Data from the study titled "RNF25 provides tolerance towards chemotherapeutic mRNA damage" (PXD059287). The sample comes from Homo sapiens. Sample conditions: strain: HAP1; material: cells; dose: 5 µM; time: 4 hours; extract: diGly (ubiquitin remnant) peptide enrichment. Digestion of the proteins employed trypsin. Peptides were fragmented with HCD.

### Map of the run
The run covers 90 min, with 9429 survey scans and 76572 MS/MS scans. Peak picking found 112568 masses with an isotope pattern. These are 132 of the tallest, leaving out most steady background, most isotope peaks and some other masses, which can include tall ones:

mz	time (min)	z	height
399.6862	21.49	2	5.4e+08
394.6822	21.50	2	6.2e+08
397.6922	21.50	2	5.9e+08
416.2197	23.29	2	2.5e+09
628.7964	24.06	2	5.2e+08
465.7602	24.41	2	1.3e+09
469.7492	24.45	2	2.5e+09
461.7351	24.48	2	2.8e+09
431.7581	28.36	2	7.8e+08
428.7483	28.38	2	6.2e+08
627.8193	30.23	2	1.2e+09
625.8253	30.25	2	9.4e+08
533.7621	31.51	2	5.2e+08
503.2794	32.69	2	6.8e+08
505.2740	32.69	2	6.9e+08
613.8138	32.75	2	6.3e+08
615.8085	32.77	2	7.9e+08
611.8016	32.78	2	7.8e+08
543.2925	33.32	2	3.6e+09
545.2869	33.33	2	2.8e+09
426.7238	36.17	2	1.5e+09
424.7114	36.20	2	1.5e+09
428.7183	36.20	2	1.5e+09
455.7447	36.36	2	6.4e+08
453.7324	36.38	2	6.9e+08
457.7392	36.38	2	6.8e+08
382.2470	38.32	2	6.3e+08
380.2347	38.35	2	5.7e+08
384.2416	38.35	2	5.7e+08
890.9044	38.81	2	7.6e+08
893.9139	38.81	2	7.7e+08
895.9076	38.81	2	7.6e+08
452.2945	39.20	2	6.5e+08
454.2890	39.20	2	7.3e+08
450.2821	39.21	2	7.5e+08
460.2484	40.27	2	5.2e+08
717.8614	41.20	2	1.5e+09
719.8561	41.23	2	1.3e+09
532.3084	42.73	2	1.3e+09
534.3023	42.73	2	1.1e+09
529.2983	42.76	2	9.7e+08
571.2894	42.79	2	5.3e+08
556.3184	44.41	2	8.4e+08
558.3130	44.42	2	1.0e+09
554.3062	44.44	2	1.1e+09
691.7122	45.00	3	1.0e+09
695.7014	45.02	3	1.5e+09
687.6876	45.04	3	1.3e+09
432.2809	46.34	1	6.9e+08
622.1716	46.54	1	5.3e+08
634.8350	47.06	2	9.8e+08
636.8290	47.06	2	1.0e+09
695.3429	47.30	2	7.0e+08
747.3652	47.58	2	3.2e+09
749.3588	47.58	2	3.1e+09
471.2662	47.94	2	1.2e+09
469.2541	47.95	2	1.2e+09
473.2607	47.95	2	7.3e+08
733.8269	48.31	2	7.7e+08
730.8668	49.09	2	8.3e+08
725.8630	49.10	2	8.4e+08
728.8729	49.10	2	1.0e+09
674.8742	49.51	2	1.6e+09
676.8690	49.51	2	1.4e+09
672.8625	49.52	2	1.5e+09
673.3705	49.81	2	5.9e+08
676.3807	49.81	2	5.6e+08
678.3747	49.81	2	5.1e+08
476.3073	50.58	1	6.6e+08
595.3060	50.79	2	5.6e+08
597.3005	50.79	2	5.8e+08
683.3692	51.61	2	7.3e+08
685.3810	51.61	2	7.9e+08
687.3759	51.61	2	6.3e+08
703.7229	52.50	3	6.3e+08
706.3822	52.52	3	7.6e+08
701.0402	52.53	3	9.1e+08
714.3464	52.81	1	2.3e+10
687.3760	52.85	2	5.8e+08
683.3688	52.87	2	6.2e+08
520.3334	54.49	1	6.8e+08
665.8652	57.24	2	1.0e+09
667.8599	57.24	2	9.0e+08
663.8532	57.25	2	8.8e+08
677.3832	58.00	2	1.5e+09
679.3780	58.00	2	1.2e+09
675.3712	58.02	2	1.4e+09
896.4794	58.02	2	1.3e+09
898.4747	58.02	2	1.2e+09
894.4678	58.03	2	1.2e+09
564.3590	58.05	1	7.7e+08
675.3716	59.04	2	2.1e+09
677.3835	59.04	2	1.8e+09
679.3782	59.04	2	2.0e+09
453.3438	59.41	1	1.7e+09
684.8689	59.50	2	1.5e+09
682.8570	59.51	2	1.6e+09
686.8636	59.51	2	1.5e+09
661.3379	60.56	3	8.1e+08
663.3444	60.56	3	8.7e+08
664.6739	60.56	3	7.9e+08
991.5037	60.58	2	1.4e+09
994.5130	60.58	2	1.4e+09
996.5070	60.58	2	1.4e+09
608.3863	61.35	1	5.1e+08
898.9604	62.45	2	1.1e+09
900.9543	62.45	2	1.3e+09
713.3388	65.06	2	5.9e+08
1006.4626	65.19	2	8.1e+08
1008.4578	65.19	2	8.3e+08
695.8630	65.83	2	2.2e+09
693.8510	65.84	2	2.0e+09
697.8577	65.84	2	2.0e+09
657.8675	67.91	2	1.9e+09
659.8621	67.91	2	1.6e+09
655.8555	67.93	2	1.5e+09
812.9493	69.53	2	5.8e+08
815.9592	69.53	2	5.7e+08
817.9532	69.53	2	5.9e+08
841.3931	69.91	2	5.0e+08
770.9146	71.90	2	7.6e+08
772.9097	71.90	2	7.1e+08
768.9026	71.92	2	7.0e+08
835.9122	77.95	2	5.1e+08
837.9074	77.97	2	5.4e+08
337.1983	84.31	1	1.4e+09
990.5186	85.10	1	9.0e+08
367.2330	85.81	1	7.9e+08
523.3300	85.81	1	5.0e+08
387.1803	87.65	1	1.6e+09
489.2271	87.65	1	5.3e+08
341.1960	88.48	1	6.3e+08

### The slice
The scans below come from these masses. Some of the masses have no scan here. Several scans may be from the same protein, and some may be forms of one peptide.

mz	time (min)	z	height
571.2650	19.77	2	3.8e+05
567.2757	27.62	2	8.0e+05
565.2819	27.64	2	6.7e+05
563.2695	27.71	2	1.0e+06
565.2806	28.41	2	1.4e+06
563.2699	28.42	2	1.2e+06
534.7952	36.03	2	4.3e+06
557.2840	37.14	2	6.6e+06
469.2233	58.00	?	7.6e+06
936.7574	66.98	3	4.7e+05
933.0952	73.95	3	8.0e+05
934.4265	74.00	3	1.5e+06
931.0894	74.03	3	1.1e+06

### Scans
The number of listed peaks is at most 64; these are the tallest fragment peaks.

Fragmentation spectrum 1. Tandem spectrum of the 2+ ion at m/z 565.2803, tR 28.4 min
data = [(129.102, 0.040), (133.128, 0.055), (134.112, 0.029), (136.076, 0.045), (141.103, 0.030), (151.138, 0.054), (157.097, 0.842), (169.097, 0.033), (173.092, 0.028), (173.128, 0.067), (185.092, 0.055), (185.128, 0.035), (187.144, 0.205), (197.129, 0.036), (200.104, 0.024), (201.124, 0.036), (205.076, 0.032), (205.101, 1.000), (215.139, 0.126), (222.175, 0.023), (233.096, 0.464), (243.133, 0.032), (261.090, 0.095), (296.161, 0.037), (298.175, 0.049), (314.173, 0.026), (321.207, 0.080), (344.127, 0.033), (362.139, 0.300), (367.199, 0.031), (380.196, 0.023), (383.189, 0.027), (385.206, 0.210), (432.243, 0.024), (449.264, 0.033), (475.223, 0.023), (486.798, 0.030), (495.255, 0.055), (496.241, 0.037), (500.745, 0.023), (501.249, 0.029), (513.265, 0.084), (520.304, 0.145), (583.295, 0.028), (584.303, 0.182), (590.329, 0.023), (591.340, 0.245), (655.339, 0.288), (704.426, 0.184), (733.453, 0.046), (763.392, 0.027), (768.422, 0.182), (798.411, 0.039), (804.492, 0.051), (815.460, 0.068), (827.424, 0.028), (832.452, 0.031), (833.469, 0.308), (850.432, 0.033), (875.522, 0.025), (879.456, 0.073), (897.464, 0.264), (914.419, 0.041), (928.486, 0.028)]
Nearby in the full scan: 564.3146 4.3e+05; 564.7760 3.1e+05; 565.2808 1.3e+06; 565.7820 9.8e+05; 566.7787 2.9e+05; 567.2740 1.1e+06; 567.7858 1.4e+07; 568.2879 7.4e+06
Leading candidate: TMELAAQSM(+15.99)K(+4.03)
Confidence: secure, 99%
Lower-ranked matches: -
From: Charged multivesicular body protein 4a (CHMP4A, Q9BY43)
Matched peaks: y1-H2O (133.128) | y1-NH3 (134.112) | y1 (151.138) | int. LA (185.128) | int. AQ (200.104) | a2 (205.101) | int. EL-CO (215.139) | b2 (233.096) | int. EL (243.133) | int. ME (261.090) | int. ELA-H2O (296.161) | y2 (298.175) | int. ELA (314.173) | y3-CH4SO (321.207) | b3-H2O (344.127) | b3 (362.139) | y3-H2O (367.199) | y3 (385.206) | y4-CH4SO (449.264) | b4 (475.223) | y4-H2O (495.255) | y4-NH3 (496.241) | y4 (513.265) | y5-CH4SO (520.304) | y5 (584.303) | y6-CH4SO (591.340) | y6 (655.339) | y7-CH4SO (704.426) | y7 (768.422) | y8-CH4SO (833.469) | y8-H2O (879.456) | y8 (897.464)

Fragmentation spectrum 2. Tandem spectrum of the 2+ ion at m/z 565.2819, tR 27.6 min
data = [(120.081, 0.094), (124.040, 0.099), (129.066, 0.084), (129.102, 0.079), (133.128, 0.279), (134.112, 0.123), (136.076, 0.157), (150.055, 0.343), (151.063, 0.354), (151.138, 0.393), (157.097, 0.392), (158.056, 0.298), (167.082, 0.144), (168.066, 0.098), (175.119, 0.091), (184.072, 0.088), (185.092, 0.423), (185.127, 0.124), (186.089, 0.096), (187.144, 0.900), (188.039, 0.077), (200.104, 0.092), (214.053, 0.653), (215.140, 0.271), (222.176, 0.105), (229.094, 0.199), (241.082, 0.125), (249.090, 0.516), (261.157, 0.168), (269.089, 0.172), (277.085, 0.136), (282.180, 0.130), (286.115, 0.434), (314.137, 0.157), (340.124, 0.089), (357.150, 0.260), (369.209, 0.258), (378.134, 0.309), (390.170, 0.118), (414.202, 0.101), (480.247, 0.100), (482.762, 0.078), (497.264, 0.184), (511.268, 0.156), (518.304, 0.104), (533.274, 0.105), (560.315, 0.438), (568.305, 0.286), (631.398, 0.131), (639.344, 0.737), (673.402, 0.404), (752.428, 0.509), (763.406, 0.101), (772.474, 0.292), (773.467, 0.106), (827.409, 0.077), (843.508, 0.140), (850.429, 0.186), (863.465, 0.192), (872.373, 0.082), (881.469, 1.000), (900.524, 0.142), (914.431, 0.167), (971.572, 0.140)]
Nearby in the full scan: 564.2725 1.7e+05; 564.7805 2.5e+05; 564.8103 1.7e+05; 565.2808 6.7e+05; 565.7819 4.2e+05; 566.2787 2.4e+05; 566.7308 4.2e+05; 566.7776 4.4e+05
Leading candidate: TM(+15.99)ELAAQSMK(+4.03)
Confidence: secure, 99%
Lower-ranked matches: -
From: Charged multivesicular body protein 4a (CHMP4A, Q9BY43)
Matched peaks: y1-H2O (133.128) | y1-NH3 (134.112) | y1 (151.138) | b2-CH4SO (185.092) | b2 (249.090) | y2 (282.180) | b3-CH4SO (314.137) | y3 (369.209) | b3 (378.134) | int. M(+15.99)EL (390.170) | y4-NH3 (480.247) | y4 (497.264) | y5 (568.305) | y6 (639.344) | y7 (752.428) | y8-H2O (863.465) | y8 (881.469)

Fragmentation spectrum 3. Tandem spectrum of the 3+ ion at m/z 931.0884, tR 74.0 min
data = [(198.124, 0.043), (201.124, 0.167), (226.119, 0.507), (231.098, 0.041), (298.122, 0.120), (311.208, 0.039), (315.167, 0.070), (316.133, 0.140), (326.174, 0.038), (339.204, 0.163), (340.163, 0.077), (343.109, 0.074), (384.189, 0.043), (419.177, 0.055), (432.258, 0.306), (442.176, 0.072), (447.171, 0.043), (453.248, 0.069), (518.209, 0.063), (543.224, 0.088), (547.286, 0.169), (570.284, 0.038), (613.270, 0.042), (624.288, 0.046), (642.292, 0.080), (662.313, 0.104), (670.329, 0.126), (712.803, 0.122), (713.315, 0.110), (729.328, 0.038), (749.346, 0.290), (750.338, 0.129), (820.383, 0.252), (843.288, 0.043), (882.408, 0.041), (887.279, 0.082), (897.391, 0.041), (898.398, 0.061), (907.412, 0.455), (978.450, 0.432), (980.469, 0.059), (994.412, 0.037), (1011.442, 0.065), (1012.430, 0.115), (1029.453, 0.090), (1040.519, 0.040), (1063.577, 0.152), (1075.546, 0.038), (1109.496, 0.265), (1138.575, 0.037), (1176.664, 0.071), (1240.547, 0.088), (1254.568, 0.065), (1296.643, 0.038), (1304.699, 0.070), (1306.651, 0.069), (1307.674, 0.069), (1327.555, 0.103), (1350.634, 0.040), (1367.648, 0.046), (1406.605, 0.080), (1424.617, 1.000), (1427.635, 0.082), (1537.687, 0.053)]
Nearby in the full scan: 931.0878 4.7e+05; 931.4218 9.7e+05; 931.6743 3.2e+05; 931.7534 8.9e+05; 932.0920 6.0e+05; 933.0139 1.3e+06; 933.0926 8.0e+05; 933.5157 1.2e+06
Leading candidate: TVNC[+125.0477]VSWNPQIPSMMASASDDGTVR
Confidence: probable, 90%
Lower-ranked matches: -
From: WD repeat-containing protein 26 (WDR26, Q9H7D7)
Matched peaks: int. PQ-CO (198.124) | b2 (201.124) | int. PQ (226.119) | int. PSM-H2O (298.122) | b3 (315.167) | int. PSM (316.133) | int. PQI (339.204) | int. NPQ (340.163) | int. NC[+125.0477] (343.109) | y4 (432.258) | int. VNC[+125.0477] (442.176) | int. NPQI (453.248) | int. PSMMA (518.209) | b4 (543.224) | y5 (547.286) | b5-H2O (624.288) | b5 (642.292) | y6 (662.313) | y14 2+ (712.803) | b6 (729.328) | y7 (749.346) | y8 (820.383) | b7-H2O (897.391) | y9 (907.412) | y10 (978.450) | b8-H2O (1011.442) | b8-NH3 (1012.430) | b8 (1029.453) | y11 (1109.496) | y12 (1240.547) | b10 (1254.568) | y13 (1327.555) | b11-NH3 (1350.634) | b11 (1367.648) | y14-H2O (1406.605) | y14 (1424.617) | y15 (1537.687)

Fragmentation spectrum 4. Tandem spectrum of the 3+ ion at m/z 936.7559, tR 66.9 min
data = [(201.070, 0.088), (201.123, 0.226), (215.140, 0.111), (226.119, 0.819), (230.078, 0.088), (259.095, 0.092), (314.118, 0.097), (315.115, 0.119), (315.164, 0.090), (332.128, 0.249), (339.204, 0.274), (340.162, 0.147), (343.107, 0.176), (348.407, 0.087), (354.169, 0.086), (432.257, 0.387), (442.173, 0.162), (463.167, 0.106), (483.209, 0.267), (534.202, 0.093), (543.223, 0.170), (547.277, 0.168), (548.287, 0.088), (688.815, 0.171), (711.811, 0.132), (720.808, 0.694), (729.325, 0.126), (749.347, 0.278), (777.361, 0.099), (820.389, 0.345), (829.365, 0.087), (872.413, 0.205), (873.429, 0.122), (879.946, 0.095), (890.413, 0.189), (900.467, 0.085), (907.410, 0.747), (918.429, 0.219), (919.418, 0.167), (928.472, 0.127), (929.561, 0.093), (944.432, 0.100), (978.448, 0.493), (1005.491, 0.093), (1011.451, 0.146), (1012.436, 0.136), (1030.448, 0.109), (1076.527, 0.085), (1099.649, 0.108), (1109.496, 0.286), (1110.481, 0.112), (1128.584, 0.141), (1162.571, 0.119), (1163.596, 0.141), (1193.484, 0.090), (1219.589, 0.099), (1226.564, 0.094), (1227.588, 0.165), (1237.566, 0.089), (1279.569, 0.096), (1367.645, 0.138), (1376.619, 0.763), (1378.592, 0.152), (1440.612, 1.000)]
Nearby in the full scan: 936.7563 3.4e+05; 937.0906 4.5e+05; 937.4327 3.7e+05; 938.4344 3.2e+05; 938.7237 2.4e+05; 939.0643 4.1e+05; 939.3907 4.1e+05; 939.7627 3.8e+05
Leading candidate: TVNC[+125.0477]VSWNPQIPSM[+15.9949]MASASDDGTVR at M+1
Confidence: probable, 85%
Lower-ranked matches: another sequence or form [outside chance, 15%]
From: WD repeat-containing protein 26 (WDR26, Q9H7D7)
Matched peaks: b2 (201.123) | int. PQ (226.119) | int. PSM[+15.9949]-H2O (314.118) | int. NC[+125.0477]-CO (315.115) | b3 (315.164) | int. PSM[+15.9949] (332.128) | int. PQI (339.204) | int. NPQ (340.162) | int. NC[+125.0477] (343.107) | y4 (432.257) | int. VNC[+125.0477] (442.173) | int. PSM[+15.9949]M (463.167) | int. PSM[+15.9949]MA (534.202) | b4 (543.223) | y5 (547.277) | y14-H2O 2+ (711.811) | y14 2+ (720.808) | b6 (729.325) | y7 (749.347) | y15 2+ (777.361) | y8 (820.389) | y9 (907.410) | y10 (978.448) | y11 (1109.496) | b11 (1367.645) | y14-CH4SO (1376.619) | y14 (1440.612)

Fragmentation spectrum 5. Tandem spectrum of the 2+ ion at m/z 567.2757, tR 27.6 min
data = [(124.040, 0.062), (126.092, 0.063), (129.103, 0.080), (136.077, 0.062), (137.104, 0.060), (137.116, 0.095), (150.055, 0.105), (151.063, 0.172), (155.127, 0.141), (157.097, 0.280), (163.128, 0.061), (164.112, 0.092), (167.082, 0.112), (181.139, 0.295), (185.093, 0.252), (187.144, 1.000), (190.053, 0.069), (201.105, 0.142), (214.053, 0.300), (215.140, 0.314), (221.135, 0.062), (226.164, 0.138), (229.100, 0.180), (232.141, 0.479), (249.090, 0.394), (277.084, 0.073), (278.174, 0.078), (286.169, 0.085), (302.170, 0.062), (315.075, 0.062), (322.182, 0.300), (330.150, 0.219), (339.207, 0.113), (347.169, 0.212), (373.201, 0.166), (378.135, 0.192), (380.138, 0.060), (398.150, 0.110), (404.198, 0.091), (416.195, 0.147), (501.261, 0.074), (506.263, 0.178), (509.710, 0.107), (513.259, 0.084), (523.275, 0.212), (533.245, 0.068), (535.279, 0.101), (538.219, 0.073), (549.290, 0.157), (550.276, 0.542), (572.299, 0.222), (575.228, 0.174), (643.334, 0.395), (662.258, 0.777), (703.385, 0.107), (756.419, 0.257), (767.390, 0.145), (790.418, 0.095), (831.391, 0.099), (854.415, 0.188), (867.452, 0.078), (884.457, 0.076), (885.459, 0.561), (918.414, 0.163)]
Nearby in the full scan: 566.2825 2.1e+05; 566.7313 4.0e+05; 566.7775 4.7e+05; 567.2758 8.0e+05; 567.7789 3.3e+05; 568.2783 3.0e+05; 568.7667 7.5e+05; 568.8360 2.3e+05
Relative to scan 2, the neutral mass is about 3.99 Da heavier. The peaks in common include scan 2's b2 and b3. Moved by the same mass: scan 2's y1 to 155.127, y2 to 286.169, y3 to 373.201, y4 to 501.261, y5 to 572.299.
Leading candidate: TM(+15.99)ELAAQSMK(+8.01)
Confidence: secure, 99%
Lower-ranked matches: -
From: Charged multivesicular body protein 4a (CHMP4A, Q9BY43)
Matched peaks: y1-H2O (137.116) | y1 (155.127) | b2-CH4SO (185.093) | b2 (249.090) | y2 (286.169) | y3 (373.201) | b3 (378.135) | y4 (501.261) | p-CH4SO 2+ (535.279) | y5 (572.299) | y6 (643.334) | y7 (756.419) | y8-H2O (867.452) | y8 (885.459)

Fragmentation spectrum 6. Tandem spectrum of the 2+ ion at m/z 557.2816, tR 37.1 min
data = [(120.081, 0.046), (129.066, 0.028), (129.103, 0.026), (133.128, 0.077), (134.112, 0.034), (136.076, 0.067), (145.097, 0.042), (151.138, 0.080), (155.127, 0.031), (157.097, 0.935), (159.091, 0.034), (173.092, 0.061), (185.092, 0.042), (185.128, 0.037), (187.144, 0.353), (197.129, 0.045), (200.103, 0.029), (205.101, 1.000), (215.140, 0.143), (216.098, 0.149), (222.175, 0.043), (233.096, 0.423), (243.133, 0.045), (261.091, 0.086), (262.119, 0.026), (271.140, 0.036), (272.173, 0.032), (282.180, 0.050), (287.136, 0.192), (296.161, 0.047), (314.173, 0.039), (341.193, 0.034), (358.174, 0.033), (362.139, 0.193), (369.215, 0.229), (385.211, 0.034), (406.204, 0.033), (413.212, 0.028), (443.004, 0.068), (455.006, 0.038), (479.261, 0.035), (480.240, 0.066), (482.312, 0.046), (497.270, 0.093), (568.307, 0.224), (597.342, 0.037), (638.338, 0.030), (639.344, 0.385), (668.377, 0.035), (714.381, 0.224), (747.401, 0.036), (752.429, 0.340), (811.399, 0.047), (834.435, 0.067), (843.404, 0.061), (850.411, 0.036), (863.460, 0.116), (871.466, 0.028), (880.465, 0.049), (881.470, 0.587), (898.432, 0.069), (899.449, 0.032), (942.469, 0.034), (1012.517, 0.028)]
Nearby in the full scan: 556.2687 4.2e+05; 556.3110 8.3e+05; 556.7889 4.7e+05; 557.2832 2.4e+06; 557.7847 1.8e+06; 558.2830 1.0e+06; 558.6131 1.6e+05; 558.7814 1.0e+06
Compared with scan 1, the neutral mass is about 16.00 Da lighter. Recurring here: that scan's b2, b3 and y1. Moved by the same mass: that scan's y2 to 282.180, y3 to 369.215, y4 to 497.270, y5 to 568.307, y6 to 639.344.
Leading candidate: TMELAAQSMK(+4.03)
Confidence: secure, 99%
Lower-ranked matches: -
From: Charged multivesicular body protein 4a (CHMP4A, Q9BY43)
Matched peaks: y1-H2O (133.128) | y1-NH3 (134.112) | y1 (151.138) | int. LA (185.128) | int. AQ (200.103) | a2 (205.101) | int. EL-CO (215.140) | int. QS (216.098) | b2 (233.096) | int. EL (243.133) | int. ME (261.091) | int. AAQ (271.140) | y2 (282.180) | int. AQS (287.136) | int. ELA-H2O (296.161) | int. ELA (314.173) | int. AAQS (358.174) | b3 (362.139) | y3 (369.215) | int. ELAA (385.211) | y4-H2O (479.261) | y4-NH3 (480.240) | y4 (497.270) | y5 (568.307) | y6 (639.344) | y7 (752.429) | y8-H2O (863.460) | y8 (881.470) | y9 (1012.517)

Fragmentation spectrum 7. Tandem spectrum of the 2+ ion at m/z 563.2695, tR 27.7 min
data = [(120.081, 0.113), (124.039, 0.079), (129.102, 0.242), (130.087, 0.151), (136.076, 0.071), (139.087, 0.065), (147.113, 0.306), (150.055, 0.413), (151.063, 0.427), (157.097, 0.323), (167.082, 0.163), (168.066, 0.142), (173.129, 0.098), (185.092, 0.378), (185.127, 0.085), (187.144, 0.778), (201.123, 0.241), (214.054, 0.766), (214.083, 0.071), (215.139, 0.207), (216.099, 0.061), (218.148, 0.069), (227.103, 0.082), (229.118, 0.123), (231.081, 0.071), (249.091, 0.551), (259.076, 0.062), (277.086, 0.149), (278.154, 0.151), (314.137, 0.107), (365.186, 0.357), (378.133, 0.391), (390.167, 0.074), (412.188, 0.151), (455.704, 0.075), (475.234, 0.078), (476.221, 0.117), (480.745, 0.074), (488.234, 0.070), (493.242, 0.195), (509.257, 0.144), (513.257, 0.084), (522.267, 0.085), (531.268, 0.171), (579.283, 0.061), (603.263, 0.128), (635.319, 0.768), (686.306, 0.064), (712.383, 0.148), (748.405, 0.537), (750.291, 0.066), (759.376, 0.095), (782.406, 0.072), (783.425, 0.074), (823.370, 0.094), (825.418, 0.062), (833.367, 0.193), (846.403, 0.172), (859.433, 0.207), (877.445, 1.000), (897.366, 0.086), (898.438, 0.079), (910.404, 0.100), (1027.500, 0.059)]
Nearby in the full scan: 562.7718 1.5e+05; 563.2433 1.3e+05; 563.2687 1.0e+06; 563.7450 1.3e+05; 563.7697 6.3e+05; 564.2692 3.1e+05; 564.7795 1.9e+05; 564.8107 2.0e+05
Relative to scan 2, the neutral mass is about 4.02 Da lighter. Shared peaks include scan 2's b2 and b3. Moved by the same mass: that scan's y1 to 147.113, y2 to 278.154, y3 to 365.186, y4 to 493.242, y6 to 635.319.
Leading candidate: TM(+15.99)ELAAQSMK
Confidence: secure, 99%
Lower-ranked matches: -
From: Charged multivesicular body protein 4a (CHMP4A, Q9BY43)
Matched peaks: y1-H2O (129.102) | y1-NH3 (130.087) | y1 (147.113) | b2-CH4SO (185.092) | b2-H2O (231.081) | b2 (249.091) | y2 (278.154) | b3-CH4SO (314.137) | y3 (365.186) | b3 (378.133) | int. M(+15.99)EL (390.167) | y4-H2O (475.234) | y4-NH3 (476.221) | y4 (493.242) | p-CH4SO 2+ (531.268) | y6 (635.319) | y7 (748.405) | y8-H2O (859.433) | y8 (877.445)

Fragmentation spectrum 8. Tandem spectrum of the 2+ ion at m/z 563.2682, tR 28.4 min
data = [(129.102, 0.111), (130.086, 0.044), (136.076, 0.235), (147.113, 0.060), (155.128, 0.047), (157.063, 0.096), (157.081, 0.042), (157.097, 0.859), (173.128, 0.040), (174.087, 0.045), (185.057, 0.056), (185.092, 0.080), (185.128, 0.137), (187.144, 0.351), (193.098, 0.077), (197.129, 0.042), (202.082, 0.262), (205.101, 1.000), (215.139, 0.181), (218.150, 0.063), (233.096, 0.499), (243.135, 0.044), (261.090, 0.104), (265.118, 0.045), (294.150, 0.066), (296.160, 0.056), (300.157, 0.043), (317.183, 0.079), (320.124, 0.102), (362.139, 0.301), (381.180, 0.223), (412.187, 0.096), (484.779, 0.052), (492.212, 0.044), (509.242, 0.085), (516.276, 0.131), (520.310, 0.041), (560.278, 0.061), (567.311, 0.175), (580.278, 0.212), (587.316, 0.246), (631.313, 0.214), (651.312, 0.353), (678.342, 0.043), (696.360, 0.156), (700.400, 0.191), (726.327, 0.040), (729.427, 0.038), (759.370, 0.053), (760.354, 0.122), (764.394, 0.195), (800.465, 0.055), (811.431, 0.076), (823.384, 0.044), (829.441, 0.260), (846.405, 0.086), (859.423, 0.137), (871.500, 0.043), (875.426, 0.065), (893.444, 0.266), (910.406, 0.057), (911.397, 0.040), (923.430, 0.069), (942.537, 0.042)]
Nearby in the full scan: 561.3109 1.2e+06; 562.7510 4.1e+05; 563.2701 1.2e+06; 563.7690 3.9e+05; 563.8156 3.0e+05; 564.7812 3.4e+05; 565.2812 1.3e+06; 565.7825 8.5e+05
Compared with scan 1, this peptide measures about 4.02 Da lighter. The peaks in common include that scan's b2 and b3. Moved by the same mass: that scan's y1 to 147.113, y2 to 294.150, y3 to 381.180, y4 to 509.242, y5 to 580.278.
Leading candidate: TMELAAQSM(+15.99)K
Confidence: secure, 99%
Lower-ranked matches: -
From: Charged multivesicular body protein 4a (CHMP4A, Q9BY43)
Matched peaks: y1-H2O (129.102) | y1-NH3 (130.086) | y1 (147.113) | a2 (205.101) | b2 (233.096) | y2 (294.150) | y3-CH4SO (317.183) | b3 (362.139) | y3 (381.180) | y4-NH3 (492.212) | y4 (509.242) | y5-CH4SO (516.276) | y5 (580.278) | y6-CH4SO (587.316) | y6 (651.312) | y7-CH4SO (700.400) | y7 (764.394) | y8-CH4SO (829.441) | y8-H2O (875.426) | y8 (893.444)

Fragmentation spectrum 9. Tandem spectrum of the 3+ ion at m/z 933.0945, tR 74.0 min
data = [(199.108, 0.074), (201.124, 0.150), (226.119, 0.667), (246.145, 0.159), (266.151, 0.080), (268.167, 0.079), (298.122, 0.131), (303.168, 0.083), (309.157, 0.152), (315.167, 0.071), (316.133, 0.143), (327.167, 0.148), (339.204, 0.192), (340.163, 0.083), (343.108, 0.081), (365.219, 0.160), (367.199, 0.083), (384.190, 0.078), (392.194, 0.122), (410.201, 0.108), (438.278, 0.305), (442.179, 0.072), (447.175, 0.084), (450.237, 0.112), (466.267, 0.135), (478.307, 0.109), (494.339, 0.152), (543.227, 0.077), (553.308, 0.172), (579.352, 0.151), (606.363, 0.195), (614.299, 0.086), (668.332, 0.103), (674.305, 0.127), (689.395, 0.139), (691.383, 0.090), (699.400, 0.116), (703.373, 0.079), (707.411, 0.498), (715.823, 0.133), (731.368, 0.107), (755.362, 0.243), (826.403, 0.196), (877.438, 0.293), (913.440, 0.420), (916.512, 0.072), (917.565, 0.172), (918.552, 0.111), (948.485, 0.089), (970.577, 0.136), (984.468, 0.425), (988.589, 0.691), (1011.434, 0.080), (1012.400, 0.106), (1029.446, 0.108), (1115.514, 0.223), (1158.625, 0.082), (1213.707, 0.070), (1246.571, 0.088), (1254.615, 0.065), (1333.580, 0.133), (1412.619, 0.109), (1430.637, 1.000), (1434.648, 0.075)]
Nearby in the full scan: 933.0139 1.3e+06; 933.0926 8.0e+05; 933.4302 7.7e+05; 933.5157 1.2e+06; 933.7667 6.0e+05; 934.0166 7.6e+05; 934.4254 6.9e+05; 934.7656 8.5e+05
Against scan 3, the neutral mass is about 6.02 Da heavier. The peaks in common include that scan's b2, b3, b4 and b8. Moved by the same mass: that scan's y4 to 438.278, y5 to 553.308, y6 to 668.332, y7 to 755.362, y8 to 826.403.
Leading candidate: TVNC[+125.0477]VSWNPQIPSMMASASDDGTVR[+6.0201]
Confidence: probable, 90%
Lower-ranked matches: -
From: WD repeat-containing protein 26 (WDR26, Q9H7D7)
Matched peaks: b2 (201.124) | int. PSM-H2O (298.122) | b3 (315.167) | int. PSM (316.133) | int. PQI (339.204) | int. NPQ (340.163) | y4 (438.278) | int. VNC[+125.0477] (442.179) | int. PSMM (447.175) | b4 (543.227) | y5 (553.308) | y6 (668.332) | y14 2+ (715.823) | y7 (755.362) | y8 (826.403) | y9 (913.440) | y10 (984.468) | b8-H2O (1011.434) | b8 (1029.446) | y11 (1115.514) | y12 (1246.571) | y13 (1333.580) | y14-H2O (1412.619) | y14 (1430.637)

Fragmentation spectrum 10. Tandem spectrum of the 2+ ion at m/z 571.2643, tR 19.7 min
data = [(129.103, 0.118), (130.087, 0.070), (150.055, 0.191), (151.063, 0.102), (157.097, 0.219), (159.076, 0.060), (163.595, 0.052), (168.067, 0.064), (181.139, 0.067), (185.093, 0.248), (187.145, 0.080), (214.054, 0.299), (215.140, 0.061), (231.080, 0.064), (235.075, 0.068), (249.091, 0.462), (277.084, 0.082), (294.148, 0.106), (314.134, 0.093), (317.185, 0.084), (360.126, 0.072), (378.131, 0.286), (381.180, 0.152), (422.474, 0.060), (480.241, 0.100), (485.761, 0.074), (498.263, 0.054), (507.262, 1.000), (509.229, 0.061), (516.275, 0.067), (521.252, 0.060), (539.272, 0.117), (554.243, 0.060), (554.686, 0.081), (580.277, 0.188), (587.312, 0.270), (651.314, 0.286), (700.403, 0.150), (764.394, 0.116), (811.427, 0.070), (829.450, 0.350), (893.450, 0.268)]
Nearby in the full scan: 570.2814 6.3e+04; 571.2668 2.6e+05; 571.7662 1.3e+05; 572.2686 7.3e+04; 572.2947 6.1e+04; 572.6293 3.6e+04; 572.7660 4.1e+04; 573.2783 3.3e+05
Compared with scan 7, the neutral mass is about 15.99 Da heavier. Shared peaks include scan 7's b2 and b3. Shifted by that mass: scan 7's y2 to 294.148, y3 to 381.180, y6 to 651.314, y7 to 764.394, y8 to 893.450.
Leading candidate: TM(+15.99)ELAAQSM(+15.99)K
Confidence: secure, 99%
Lower-ranked matches: -
From: Charged multivesicular body protein 4a (CHMP4A, Q9BY43)
Matched peaks: y1-H2O (129.103) | y1-NH3 (130.087) | b2-CH4SO (185.093) | b2-H2O (231.080) | b2 (249.091) | y2 (294.148) | b3-CH4SO (314.134) | b3-H2O (360.126) | b3 (378.131) | y3 (381.180) | y5-CH4SO (516.275) | y5 (580.277) | y6-CH4SO (587.312) | y6 (651.314) | y7-CH4SO (700.403) | y7 (764.394) | y8 (893.450)

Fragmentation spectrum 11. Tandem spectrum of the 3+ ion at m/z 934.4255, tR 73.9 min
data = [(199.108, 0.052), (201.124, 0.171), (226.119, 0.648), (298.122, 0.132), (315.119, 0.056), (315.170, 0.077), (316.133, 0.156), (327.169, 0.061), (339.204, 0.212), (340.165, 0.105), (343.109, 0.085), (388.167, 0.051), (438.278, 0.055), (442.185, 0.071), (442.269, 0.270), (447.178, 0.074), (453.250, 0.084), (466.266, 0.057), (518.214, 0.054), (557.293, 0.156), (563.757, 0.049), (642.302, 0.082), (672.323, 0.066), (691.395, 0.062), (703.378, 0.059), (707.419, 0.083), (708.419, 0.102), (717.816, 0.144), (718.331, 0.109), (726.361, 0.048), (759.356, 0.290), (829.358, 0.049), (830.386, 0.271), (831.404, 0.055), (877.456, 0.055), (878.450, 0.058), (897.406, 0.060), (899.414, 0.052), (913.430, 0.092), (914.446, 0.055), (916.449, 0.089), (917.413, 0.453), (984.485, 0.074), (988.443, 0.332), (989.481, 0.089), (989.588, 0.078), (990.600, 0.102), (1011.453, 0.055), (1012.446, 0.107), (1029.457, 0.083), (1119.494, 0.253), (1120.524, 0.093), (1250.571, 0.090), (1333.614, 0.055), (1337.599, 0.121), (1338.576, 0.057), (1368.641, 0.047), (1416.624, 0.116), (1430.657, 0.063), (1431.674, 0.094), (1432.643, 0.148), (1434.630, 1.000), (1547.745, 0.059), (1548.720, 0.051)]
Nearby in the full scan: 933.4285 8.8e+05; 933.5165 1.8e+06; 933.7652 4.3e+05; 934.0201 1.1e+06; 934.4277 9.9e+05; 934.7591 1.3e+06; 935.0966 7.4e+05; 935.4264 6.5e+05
Relative to scan 3, this peptide measures about 10.01 Da heavier. Recurring here: that scan's b2, b3, b5 and b8. Shifted by that mass: scan 3's y4 to 442.269, y5 to 557.293, y6 to 672.323, y7 to 759.356, y8 to 830.386.
Leading candidate: TVNC[+125.0477]VSWNPQIPSMMASASDDGTVR[+10.0083]
Confidence: probable, 90%
Lower-ranked matches: -
From: WD repeat-containing protein 26 (WDR26, Q9H7D7)
Matched peaks: b2 (201.124) | int. PQ (226.119) | int. PSM-H2O (298.122) | b3 (315.170) | int. PSM (316.133) | int. PQI (339.204) | int. NPQ (340.165) | int. NC[+125.0477] (343.109) | y4 (442.269) | int. PSMM (447.178) | int. NPQI (453.250) | int. PSMMA (518.214) | y5 (557.293) | b5 (642.302) | y6 (672.323) | y14 2+ (717.816) | y7 (759.356) | y8 (830.386) | b7-H2O (897.406) | y9-H2O (899.414) | y9 (917.413) | y10 (988.443) | b8-H2O (1011.453) | b8 (1029.457) | y11 (1119.494) | y14-H2O (1416.624) | y14 (1434.630)

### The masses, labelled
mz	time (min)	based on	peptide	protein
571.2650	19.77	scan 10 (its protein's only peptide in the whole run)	TM(+15.99)ELAAQSM(+15.99)K	CHMP4A (rests on one peptide)
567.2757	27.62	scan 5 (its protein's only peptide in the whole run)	TM(+15.99)ELAAQSMK(+8.01)	CHMP4A (rests on one peptide)
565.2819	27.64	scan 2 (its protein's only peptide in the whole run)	TM(+15.99)ELAAQSMK(+4.03)	CHMP4A (rests on one peptide)
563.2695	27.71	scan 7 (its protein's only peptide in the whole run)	TM(+15.99)ELAAQSMK	CHMP4A (rests on one peptide)
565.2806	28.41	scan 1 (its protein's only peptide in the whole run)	TMELAAQSM(+15.99)K(+4.03)	CHMP4A (rests on one peptide)
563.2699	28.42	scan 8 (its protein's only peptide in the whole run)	TMELAAQSM(+15.99)K	CHMP4A (rests on one peptide)
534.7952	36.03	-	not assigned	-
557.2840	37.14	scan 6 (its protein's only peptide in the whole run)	TMELAAQSMK(+4.03)	CHMP4A (rests on one peptide)
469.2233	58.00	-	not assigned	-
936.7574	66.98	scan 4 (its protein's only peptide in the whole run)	TVNC[+125.0477]VSWNPQIPSM[+15.9949]MASASDDGTVR at M+1	WDR26 (rests on one peptide)
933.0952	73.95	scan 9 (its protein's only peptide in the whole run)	TVNC[+125.0477]VSWNPQIPSMMASASDDGTVR[+6.0201]	WDR26 (rests on one peptide)
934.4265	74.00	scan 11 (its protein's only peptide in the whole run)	TVNC[+125.0477]VSWNPQIPSMMASASDDGTVR[+10.0083]	WDR26 (rests on one peptide)
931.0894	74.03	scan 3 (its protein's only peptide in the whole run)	TVNC[+125.0477]VSWNPQIPSMMASASDDGTVR	WDR26 (rests on one peptide)